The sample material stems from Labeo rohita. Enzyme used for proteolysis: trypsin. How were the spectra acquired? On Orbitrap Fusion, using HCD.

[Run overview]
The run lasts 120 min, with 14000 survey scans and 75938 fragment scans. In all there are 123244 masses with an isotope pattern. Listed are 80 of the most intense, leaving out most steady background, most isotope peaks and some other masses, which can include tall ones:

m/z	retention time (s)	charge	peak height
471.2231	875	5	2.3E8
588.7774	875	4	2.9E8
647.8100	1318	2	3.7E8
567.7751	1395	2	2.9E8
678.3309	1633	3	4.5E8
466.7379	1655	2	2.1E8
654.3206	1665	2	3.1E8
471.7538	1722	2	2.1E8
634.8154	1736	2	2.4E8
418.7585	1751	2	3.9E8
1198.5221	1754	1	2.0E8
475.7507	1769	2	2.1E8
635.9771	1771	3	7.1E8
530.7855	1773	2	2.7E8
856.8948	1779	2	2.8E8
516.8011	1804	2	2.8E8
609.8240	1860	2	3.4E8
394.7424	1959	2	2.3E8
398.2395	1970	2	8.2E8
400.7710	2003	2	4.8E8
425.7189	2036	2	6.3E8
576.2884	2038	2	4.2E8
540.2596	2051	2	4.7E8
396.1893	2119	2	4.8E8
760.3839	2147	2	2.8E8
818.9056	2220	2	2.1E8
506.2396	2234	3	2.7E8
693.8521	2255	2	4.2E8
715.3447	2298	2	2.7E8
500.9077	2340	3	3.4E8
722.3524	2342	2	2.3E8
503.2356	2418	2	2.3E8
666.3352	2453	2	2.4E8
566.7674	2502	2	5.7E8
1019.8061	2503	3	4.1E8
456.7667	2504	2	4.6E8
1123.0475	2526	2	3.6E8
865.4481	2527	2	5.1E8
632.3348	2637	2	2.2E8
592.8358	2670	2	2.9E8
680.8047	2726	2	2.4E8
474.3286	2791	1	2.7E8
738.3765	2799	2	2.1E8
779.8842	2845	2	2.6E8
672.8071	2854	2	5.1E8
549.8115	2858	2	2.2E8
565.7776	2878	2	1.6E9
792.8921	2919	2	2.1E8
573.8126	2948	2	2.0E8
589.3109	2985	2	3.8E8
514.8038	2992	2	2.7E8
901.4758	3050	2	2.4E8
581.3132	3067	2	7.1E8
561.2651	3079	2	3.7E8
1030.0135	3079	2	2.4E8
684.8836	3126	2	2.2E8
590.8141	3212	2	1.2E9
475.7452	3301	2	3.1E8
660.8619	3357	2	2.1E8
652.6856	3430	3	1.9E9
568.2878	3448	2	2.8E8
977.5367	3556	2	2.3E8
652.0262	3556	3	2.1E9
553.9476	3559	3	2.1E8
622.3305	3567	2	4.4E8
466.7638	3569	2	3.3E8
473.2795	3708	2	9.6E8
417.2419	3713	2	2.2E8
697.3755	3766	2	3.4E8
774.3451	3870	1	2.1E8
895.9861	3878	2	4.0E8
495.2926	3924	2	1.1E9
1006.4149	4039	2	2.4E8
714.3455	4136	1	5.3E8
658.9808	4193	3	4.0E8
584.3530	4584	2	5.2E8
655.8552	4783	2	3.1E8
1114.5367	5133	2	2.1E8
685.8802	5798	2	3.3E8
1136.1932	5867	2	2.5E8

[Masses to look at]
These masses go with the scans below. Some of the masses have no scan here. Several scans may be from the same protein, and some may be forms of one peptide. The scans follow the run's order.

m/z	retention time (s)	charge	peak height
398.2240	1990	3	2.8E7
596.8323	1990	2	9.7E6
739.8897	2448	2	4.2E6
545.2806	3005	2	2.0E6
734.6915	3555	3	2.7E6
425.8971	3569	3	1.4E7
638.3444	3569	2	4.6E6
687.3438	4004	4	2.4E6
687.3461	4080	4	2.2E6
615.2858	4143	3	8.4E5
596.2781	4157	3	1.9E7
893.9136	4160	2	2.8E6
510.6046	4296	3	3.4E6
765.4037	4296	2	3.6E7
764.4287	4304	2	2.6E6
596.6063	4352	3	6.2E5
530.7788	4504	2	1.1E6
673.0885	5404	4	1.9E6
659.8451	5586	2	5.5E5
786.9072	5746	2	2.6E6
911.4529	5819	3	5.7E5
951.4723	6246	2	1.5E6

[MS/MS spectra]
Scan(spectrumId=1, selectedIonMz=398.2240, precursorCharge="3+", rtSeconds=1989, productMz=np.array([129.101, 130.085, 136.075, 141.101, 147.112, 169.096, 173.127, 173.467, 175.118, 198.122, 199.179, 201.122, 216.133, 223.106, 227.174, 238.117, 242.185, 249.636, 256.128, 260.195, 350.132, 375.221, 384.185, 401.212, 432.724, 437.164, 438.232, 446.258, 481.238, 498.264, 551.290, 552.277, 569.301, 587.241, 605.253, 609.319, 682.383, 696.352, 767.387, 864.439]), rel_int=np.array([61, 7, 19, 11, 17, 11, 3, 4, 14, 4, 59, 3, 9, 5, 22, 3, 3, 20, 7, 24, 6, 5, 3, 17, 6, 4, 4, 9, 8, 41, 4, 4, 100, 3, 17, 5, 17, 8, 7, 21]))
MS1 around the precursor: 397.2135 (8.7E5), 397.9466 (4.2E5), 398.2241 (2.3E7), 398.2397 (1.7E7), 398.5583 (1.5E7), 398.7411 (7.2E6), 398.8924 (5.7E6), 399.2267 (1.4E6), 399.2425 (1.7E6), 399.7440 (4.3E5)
Suggested sequence: LSKPASYADIK (secure)
Annotation:
129.101,y1-H2O
260.195,y2
864.439,y8
136.075,imm Y
605.253,PASYAD internal
401.212,b8-NH3^2
147.112,y1
446.258,y4
696.352,y6
767.387,y7
130.085,y1-NH3
256.128,PAS internal
432.724,y8^2
350.132,YAD internal
375.221,y3
609.319,y5
437.164,SYAD internal
201.122,b2
173.127,a2
242.185,y2-H2O
238.117,PAS-H2O internal

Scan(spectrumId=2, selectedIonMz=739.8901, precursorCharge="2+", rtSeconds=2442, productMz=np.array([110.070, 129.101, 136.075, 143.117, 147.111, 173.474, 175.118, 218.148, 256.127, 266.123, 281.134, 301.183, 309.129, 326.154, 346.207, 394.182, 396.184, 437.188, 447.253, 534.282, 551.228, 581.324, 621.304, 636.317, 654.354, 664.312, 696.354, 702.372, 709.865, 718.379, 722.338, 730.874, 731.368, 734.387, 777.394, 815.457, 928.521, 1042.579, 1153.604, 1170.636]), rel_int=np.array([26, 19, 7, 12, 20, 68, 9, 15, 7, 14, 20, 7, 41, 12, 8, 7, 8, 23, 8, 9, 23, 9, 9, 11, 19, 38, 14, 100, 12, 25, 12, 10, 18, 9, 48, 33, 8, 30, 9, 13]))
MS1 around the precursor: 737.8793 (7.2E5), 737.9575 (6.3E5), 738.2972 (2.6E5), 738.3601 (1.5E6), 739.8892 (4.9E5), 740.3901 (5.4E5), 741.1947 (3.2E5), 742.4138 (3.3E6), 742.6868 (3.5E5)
Suggested sequence: (carb)-GAHQNIIPASTGAAK (probable)
Annotation:
702.372,y8
777.394,b7
309.129,b3
664.312,b6
815.457,y9
1042.579,y11
110.070,imm H
551.228,b5
437.188,b4
281.134,a3
147.111,y1
129.101,y1-H2O
654.354,y13^2
731.368,prec-NH3^2
218.148,y2
266.123,HQ internal
1170.636,y12
636.317,a6
730.874,prec-H2O^2
1153.604,y12-NH3
534.282,y6
346.207,y4
447.253,y5
256.127,PAS internal

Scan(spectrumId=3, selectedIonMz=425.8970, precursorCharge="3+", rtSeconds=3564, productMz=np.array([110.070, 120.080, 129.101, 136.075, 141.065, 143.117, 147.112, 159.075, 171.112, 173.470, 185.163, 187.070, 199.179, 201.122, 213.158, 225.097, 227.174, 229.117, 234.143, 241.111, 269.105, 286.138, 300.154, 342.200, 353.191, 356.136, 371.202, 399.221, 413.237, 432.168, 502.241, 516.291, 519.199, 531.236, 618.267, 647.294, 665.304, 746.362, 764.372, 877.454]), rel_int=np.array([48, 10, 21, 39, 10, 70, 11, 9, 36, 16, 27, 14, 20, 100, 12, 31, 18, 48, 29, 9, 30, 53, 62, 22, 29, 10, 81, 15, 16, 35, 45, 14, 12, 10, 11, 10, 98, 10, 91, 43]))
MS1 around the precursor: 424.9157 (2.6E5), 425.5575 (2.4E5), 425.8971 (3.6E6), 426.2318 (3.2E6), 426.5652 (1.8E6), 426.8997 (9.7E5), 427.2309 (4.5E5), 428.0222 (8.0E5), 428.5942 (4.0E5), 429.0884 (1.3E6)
Suggested sequence: VADLLVYMHSK (secure)
Annotation:
201.122,DL-CO internal
665.304,y5
764.372,y6
371.202,y3
143.117,a2
300.154,ADL internal
286.138,b3
229.117,DL internal
110.070,imm H
502.241,y4
877.454,y7
136.075,imm Y
171.112,b2
432.168,YMH internal
225.097,HS internal
269.105,MH internal
353.191,y3-H2O
234.143,y2
185.163,LV-CO internal
342.200,DLL internal
129.101,y1-H2O
199.179,LL-CO internal
227.174,LL internal
413.237,ADLL internal
399.221,b4
187.070,AD internal
213.158,LV internal
519.199,YMHS internal
147.112,y1
746.362,y6-H2O
356.136,MHS internal
647.294,y5-H2O
531.236,VYMH internal
159.075,AD-CO internal
241.111,MH-CO internal

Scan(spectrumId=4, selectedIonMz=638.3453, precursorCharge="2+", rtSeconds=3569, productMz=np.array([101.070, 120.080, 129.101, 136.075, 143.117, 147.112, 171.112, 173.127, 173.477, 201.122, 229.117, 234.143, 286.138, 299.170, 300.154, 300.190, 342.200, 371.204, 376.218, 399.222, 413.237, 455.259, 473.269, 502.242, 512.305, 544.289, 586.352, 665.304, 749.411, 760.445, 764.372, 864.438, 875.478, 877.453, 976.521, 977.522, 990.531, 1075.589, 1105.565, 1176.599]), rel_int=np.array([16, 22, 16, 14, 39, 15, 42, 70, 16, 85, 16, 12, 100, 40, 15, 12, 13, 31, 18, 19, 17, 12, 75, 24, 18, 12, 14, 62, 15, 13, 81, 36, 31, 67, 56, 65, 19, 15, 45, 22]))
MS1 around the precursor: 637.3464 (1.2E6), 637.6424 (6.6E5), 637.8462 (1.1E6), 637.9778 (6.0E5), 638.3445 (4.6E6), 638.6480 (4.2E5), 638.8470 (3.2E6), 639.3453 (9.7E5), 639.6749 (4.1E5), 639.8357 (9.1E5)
Same neutral mass as scan 3, in a different charge state and at about the same time. Recurring here: that scan's b4, y1, y2, y3, y4, y5, y6 and y7.
Suggested sequence: VADLLVYMHSK (secure)
Annotation:
286.138,b3
201.122,DL-CO internal
764.372,y6
877.453,y7
665.304,y5
1105.565,y9
171.112,b2
143.117,a2
371.204,y3
502.242,y4
1176.599,y10
990.531,y8
399.222,b4
376.218,LVY internal
512.305,b5
413.237,ADLL internal
229.117,DL internal
129.101,y1-H2O
300.154,ADL internal
147.112,y1
136.075,imm Y
342.200,DLL internal
234.143,y2

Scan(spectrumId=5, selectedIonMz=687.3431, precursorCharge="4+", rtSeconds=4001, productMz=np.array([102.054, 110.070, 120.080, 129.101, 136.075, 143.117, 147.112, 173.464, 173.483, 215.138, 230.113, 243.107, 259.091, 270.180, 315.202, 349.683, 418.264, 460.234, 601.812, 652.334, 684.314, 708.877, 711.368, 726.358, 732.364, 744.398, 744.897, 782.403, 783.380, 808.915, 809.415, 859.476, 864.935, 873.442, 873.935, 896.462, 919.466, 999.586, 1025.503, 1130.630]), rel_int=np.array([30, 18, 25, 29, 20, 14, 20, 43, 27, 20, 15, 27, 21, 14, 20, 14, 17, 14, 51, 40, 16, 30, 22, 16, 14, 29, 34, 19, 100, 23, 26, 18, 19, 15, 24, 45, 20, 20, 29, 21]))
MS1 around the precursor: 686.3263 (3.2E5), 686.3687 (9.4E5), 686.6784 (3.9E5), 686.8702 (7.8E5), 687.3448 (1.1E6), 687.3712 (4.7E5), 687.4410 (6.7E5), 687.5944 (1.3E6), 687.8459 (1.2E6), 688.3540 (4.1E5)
Suggested sequence: unidentified

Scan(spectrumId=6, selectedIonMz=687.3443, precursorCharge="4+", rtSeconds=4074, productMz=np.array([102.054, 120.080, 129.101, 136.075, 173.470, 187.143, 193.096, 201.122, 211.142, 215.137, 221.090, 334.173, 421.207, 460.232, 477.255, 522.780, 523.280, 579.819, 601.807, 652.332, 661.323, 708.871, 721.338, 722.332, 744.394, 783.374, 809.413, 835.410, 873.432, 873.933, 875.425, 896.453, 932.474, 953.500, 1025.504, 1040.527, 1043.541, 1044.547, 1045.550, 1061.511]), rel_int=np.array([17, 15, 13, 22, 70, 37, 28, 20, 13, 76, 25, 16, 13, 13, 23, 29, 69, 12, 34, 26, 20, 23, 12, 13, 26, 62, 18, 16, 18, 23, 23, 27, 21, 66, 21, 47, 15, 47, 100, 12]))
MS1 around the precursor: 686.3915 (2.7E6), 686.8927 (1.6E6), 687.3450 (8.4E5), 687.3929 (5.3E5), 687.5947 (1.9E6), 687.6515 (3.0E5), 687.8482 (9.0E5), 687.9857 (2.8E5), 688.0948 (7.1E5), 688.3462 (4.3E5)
Suggested sequence: VIHDNFGIEEALMTTVH(cam)AYTATQK (outside chance); alternatively VIHDNFGIEE(cam)ALMTTVHAYTATQK (outside chance); alternatively VIHDNFGIEEALM(cam)TTVHAYTATQK (outside chance)
Annotation for the leading candidate:
783.374,b7
896.453,b8
136.075,imm Y
1025.504,b9
661.323,b12-NH3^2
102.054,imm E
120.080,imm F
129.101,y1-H2O

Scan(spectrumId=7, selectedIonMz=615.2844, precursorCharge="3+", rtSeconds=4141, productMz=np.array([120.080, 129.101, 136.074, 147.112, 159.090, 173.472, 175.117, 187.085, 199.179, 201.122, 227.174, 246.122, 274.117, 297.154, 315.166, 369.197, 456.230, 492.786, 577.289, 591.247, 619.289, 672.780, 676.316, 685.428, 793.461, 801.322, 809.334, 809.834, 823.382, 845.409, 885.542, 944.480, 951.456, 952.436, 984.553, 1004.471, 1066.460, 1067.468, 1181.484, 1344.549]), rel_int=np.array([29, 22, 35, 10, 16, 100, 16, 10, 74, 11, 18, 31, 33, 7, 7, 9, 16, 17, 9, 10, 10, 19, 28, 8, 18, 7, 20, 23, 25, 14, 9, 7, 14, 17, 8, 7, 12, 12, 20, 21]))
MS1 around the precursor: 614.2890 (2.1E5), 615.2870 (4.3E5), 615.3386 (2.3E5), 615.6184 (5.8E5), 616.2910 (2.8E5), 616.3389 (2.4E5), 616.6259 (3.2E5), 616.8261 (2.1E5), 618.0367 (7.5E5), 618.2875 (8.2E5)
Suggested sequence: LISWYDNEFGYSH(cam)R (probable)
Annotation:
199.179,a2
136.074,imm Y
274.117,SW internal
246.122,SW-CO internal
120.080,imm F
676.316,y5
823.382,y6
809.834,y12^2 M+1
1344.549,y10
809.334,y12^2
1181.484,y9
672.780,y10^2
227.174,b2
456.230,y3
159.090,imm W
175.117,y1
1067.468,y8 M+1
1066.460,y8
201.122,IS internal
619.289,y4
591.247,y9^2
369.197,y2

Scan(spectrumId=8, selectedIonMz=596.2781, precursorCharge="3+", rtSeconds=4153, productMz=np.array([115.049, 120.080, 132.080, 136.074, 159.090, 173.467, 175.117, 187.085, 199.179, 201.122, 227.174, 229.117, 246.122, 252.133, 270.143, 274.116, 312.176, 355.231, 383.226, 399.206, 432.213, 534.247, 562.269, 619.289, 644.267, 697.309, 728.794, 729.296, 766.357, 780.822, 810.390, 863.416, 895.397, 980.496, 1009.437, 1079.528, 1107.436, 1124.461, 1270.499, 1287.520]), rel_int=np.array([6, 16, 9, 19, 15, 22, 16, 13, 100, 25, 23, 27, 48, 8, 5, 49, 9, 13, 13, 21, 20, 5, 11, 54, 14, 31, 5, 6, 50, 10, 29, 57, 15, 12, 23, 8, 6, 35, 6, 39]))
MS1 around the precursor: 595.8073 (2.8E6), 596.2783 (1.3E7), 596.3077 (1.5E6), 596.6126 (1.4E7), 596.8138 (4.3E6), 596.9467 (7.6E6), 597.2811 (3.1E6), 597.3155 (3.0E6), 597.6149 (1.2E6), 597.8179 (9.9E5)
Compared with scan 7, this peptide measures about 57.02 Da lighter. Recurring here: scan 7's b2 and y1. Shifted by that mass: that scan's y2 to 312.176, y3 to 399.206, y4 to 562.269, y5 to 619.289, y6 to 766.357.
Suggested sequence: LISWYDNEFGYSHR (secure)
Annotation:
199.179,a2
619.289,y5
766.357,y6
274.116,SW internal
246.122,SW-CO internal
1287.520,y10
1124.461,y9
201.122,IS internal
227.174,b2
1009.437,y8
399.206,y3
136.074,imm Y
120.080,imm F
175.117,y1
895.397,y7
159.090,imm W
644.267,y10^2
562.269,y4
780.822,y12^2
312.176,y2
1270.499,y10-NH3
1107.436,y9-NH3
729.296,y11-NH3^2 M+1
728.794,y11-NH3^2

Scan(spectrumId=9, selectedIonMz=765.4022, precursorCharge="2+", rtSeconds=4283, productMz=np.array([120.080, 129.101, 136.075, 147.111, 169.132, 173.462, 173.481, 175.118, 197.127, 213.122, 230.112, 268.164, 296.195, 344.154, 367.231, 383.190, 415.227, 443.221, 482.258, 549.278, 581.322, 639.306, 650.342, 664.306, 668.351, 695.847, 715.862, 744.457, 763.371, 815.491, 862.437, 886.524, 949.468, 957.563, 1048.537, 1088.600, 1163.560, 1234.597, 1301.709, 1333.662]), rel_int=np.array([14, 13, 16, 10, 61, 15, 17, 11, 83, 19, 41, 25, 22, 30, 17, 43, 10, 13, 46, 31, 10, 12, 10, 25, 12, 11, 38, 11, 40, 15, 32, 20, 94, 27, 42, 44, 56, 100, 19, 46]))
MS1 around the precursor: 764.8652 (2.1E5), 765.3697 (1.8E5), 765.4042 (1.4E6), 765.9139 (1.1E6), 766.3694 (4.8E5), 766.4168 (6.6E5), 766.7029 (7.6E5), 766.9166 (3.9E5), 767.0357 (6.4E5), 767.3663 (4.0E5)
Suggested sequence: VPVADVSVVDLTC(cam)R (secure)
Annotation:
1234.597,y11
949.468,y8
197.127,b2
169.132,a2
1163.560,y10
482.258,b5
1333.662,y12
383.190,PVAD internal
1048.537,y9
763.371,y6
715.862,y13^2
862.437,y7
549.278,y4
664.306,y5
268.164,PVA internal
296.195,b3
367.231,b4
668.351,b7
175.118,y1
581.322,b6
650.342,b7-H2O
Likely co-fragmented peptide: TQNVMAAASIANIVK (2+, m/z 765.91): y1 147.111, b2 230.112, b3 344.154, b4 443.221, y7 744.457, y8 815.491, y9 886.524, y10 957.563, y11 1088.600, y13 1301.709

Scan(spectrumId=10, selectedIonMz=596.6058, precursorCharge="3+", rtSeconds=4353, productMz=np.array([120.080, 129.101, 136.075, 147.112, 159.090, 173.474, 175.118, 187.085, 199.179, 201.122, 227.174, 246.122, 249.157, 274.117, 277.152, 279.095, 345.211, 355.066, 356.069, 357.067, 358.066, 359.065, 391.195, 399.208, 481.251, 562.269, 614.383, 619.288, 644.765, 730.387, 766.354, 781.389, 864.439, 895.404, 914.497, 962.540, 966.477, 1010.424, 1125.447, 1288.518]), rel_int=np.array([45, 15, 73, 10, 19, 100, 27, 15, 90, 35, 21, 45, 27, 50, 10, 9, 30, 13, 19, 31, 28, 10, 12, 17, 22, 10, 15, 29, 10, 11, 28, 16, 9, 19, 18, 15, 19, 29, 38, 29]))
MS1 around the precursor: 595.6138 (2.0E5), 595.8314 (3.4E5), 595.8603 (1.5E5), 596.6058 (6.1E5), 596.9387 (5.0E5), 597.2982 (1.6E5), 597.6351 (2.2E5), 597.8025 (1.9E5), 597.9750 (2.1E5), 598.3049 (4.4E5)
Against scan 8, this peptide measures about 0.98 Da heavier. The peaks in common include scan 8's b2, y1, y3, y4, y5, y6 and y7. Shifted by that mass, divided by the ion's charge: scan 8's y8 to 1010.424, y9 to 1125.447, y10 to 1288.518, y10^2 to 644.765.
Suggested sequence: LISWYDN(deam)EFGYSHR (secure)
Annotation:
199.179,a2
136.075,imm Y
274.117,SW internal
246.122,SW-CO internal
120.080,imm F
1125.447,y9
201.122,IS internal
1288.518,y10
1010.424,y8
619.288,y5
766.354,y6
175.118,y1
227.174,b2
895.404,y7
159.090,imm W
399.208,y3
644.765,y10^2
562.269,y4
279.095,YD internal

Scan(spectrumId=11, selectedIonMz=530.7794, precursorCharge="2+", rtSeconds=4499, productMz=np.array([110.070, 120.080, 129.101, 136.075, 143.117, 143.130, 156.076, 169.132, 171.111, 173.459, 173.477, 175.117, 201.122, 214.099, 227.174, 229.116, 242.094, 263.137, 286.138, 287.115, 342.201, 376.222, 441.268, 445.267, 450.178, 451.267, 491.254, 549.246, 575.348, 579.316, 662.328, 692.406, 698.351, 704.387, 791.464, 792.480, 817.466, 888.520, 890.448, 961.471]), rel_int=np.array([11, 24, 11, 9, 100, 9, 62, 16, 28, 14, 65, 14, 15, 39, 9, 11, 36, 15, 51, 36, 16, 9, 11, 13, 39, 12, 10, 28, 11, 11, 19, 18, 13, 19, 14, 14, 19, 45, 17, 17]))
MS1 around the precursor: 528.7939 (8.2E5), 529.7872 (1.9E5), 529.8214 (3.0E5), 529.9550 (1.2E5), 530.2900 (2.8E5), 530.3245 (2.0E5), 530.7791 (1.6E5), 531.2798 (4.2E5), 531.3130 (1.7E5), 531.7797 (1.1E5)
Relative to scan 3, the neutral mass is about 215.12 Da lighter. Recurring here: that scan's b2 and b3. Shifted by that mass: that scan's y3 to 156.076 (y1 here), y4 to 287.115 (y2 here), y5 to 450.178 (y3 here), y6 to 549.246 (y4 here), y7 to 662.328 (y5 here).
Suggested sequence: VADLLVYMH (secure)
Annotation:
143.117,a2
156.076,y1
286.138,b3
450.178,y3
287.115,y2
171.111,b2
549.246,y4
662.328,y5
961.471,y8
342.201,DLL internal
201.122,DL-CO internal
263.137,VY internal
441.268,DLLV internal
110.070,imm H
229.116,DL internal
376.222,LVY internal
136.075,imm Y
227.174,LL internal

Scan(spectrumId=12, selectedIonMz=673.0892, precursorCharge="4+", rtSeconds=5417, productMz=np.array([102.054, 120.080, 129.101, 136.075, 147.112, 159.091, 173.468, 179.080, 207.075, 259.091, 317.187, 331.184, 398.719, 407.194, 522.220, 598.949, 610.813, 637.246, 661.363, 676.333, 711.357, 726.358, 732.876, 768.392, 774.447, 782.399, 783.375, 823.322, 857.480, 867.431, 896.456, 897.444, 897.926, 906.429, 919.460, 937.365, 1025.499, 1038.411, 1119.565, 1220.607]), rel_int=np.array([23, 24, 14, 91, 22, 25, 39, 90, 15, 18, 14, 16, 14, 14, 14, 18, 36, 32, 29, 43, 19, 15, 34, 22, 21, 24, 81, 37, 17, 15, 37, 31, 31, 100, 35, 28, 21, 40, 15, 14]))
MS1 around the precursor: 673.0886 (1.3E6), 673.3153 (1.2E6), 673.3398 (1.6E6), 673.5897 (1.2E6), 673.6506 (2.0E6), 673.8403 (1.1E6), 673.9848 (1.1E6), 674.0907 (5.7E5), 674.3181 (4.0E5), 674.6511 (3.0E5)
Suggested sequence: VIHDNFGIEEALMTTVHAYTATQK (secure)
Annotation:
136.075,imm Y
783.375,b7
676.333,y12^2
896.456,b8
610.813,y11^2
919.460,y8
732.876,y13^2
897.444,y16^2
120.080,imm F
782.399,y7
102.054,imm E
768.392,y14^2
147.112,y1
1025.499,b9
711.357,y6
259.091,EE internal
1119.565,y10
726.358,b6
129.101,y1-H2O
1220.607,y11

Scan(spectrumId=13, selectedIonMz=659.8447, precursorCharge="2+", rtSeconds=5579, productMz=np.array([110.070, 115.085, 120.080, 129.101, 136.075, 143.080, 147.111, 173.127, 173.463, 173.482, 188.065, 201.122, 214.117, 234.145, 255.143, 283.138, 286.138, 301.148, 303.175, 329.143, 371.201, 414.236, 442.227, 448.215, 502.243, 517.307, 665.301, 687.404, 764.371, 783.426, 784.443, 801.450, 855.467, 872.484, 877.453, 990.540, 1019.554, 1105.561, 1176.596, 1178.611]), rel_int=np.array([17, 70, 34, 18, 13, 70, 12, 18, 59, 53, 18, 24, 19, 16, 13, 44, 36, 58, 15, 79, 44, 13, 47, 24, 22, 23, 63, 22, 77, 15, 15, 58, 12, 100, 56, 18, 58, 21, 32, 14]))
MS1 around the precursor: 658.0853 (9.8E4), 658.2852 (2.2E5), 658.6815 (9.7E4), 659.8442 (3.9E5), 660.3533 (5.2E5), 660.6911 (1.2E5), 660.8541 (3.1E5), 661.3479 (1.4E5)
Relative to scan 4, the neutral mass is about 43.00 Da heavier. Shared peaks include that scan's y3, y4, y5, y6, y7, y8, y9 and y10. Moved by the same mass: scan 4's b2 to 214.117, b3 to 329.143, b4 to 442.227.
Suggested sequence: (carb)-VADLLVYMHSK (probable)
Annotation:
329.143,b3
764.371,y6
115.085,a1
143.080,b1
665.301,y5
301.148,a3
877.453,y7
442.227,b4
371.201,y3
1176.596,y10
502.243,y4
1105.561,y9
214.117,b2
129.101,y1-H2O
990.540,y8
110.070,imm H
234.145,y2
136.075,imm Y
147.111,y1

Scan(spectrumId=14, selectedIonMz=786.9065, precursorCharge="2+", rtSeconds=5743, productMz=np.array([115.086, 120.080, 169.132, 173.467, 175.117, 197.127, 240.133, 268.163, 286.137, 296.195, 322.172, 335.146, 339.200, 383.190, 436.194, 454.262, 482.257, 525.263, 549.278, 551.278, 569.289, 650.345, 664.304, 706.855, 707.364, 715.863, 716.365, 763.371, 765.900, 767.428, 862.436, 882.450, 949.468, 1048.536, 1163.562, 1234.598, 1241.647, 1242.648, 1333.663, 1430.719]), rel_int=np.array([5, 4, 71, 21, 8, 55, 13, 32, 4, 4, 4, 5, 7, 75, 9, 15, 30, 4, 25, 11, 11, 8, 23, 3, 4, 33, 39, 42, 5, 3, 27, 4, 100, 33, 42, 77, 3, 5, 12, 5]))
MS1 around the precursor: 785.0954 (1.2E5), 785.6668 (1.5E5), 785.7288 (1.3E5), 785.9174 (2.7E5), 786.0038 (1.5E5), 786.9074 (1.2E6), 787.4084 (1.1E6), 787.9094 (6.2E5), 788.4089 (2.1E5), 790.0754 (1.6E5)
Compared with scan 9, this peptide measures about 43.01 Da heavier. Shared peaks include scan 9's y6, y7, y8, y9, y10, y11, y12 and y13^2. Moved by the same mass: that scan's b2 to 240.133, b3 to 339.200, b5 to 525.263.
Suggested sequence: (carb)-VPVADVSVVDLTC(cam)R (favoured)
Annotation:
949.468,y8
1234.598,y11
383.190,PVAD internal
169.132,PV-CO internal
197.127,PV internal
763.371,y6
1163.562,y10
716.365,y13^2 M+1
1048.536,y9
715.863,y13^2
268.163,PVA internal
482.257,PVADV internal
862.436,y7
549.278,y4
664.304,y5
240.133,b2
1333.663,y12
569.289,PVADVS internal
436.194,y3
175.117,y1
339.200,b3
335.146,y2
115.086,a1
1430.719,y13
525.263,b5
286.137,VAD internal
706.855,y13-H2O^2

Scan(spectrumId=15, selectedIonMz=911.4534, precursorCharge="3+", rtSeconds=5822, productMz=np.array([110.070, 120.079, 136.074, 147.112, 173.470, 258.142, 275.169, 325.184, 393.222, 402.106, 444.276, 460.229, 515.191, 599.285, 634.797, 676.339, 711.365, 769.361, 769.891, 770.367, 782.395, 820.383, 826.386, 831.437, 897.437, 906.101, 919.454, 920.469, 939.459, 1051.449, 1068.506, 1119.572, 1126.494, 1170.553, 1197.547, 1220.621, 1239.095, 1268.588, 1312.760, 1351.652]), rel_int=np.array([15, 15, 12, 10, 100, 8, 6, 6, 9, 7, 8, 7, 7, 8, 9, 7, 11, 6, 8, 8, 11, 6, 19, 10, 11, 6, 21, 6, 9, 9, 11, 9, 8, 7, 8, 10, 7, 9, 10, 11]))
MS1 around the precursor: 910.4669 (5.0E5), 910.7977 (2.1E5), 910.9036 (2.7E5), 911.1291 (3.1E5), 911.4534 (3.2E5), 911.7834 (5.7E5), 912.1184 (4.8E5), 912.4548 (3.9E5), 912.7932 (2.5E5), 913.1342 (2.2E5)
Relative to scan 12, the neutral mass is about 43.01 Da heavier. Recurring here: that scan's y1, y6, y7, y8, y10, y11, y12^2 and y16^2. Moved by the same mass: that scan's b6 to 769.361, b7 to 826.386, b8 to 939.459, b9 to 1068.506.
Suggested sequence: (carb)-VIHDNFGIEEALMTTVHAYTATQK (probable)
Annotation:
919.454,y8
826.386,b7
110.070,imm H
120.079,imm F
136.074,imm Y
897.437,y16^2
782.395,y7
1351.652,y12
711.365,y6
1068.506,b9
1220.621,y11
147.112,y1
634.797,b11^2
393.222,b3
939.459,b8
1119.572,y10
1268.588,b11
258.142,y2-NH3
599.285,b10^2
1197.547,b10
1170.553,y21^2
676.339,y12^2
1239.095,y22^2
460.229,y8^2
275.169,y2
769.361,b6

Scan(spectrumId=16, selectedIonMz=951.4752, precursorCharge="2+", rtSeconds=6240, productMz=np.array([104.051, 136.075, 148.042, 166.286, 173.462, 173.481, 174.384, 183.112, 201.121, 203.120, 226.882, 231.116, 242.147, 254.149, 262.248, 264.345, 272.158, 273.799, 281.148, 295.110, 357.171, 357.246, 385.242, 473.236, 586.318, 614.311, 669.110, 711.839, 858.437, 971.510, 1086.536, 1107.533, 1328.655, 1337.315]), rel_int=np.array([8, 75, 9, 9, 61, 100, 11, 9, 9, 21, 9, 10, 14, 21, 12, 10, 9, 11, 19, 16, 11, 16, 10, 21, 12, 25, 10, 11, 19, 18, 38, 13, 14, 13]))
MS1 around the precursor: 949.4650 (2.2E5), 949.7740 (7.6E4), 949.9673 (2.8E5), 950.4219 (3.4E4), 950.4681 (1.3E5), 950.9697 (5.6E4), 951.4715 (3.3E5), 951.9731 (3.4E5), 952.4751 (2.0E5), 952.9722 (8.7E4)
Suggested sequence: VTAINDPFIDLQYMVY (secure)
Annotation:
136.075,imm Y
1086.536,b10
614.311,b6
473.236,DPFI internal
254.149,b3-H2O
858.437,b8
281.148,y2
971.510,b9
357.246,a4
586.318,a6
357.171,DLQ internal
385.242,b4
201.121,b2
272.158,b3
183.112,b2-H2O
104.051,imm M

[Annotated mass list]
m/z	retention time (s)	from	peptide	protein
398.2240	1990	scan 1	LSKPASYADIK	Glyceraldehyde-3-phosphate dehydrogenase (A0ABQ8LX11)
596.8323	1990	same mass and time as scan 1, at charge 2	LSKPASYADIK	Glyceraldehyde-3-phosphate dehydrogenase (A0ABQ8LX11)
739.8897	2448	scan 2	(carb)-GAHQNIIPASTGAAK	Glyceraldehyde-3-phosphate dehydrogenase (A0ABQ8LX11)
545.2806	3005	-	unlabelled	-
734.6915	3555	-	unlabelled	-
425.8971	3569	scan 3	VADLLVYMHSK	Glyceraldehyde-3-phosphate dehydrogenase (A0ABQ8LX11)
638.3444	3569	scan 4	VADLLVYMHSK	Glyceraldehyde-3-phosphate dehydrogenase (A0ABQ8LX11)
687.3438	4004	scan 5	unlabelled	-
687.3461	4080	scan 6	VIHDNFGIEEALMTTVH(cam)AYTATQK (only a guess)	Glyceraldehyde-3-phosphate dehydrogenase (A0ABQ8LX11), if the peptide is right
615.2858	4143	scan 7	LISWYDNEFGYSH(cam)R	Glyceraldehyde-3-phosphate dehydrogenase (A0ABQ8LX11)
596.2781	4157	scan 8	LISWYDNEFGYSHR	Glyceraldehyde-3-phosphate dehydrogenase (A0ABQ8LX11)
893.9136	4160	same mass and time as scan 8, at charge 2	LISWYDNEFGYSHR	Glyceraldehyde-3-phosphate dehydrogenase (A0ABQ8LX11)
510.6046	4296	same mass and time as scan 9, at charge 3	VPVADVSVVDLTC(cam)R	Glyceraldehyde-3-phosphate dehydrogenase (A0ABQ8LX11)
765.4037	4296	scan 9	VPVADVSVVDLTC(cam)R	Glyceraldehyde-3-phosphate dehydrogenase (A0ABQ8LX11)
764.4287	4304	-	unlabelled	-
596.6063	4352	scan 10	LISWYDN(deam)EFGYSHR	Glyceraldehyde-3-phosphate dehydrogenase (A0ABQ8LX11)
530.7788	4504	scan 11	VADLLVYMH	Glyceraldehyde-3-phosphate dehydrogenase (A0ABQ8LX11)
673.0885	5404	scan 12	VIHDNFGIEEALMTTVHAYTATQK	Glyceraldehyde-3-phosphate dehydrogenase (A0ABQ8LX11)
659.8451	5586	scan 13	(carb)-VADLLVYMHSK	Glyceraldehyde-3-phosphate dehydrogenase (A0ABQ8LX11)
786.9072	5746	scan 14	(carb)-VPVADVSVVDLTC(cam)R (uncertain)	Glyceraldehyde-3-phosphate dehydrogenase (A0ABQ8LX11), if the peptide is right
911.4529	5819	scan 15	(carb)-VIHDNFGIEEALMTTVHAYTATQK	Glyceraldehyde-3-phosphate dehydrogenase (A0ABQ8LX11)
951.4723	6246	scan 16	VTAINDPFIDLQYMVY	Glyceraldehyde-3-phosphate dehydrogenase (A0ABQ8LX11)

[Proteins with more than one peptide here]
- Scans 1, 2, 3, 4, 7, 8, 9, 10, 11, 12, 13, 15 and 16: 8 peptides of Glyceraldehyde-3-phosphate dehydrogenase (H4Q32_017240, A0ABQ8LX11). These scans cover residues 149-164, 283-306, 321-335, 355-379 and 430-454 of its 455 residues. Scans 6 and 14 may belong here too.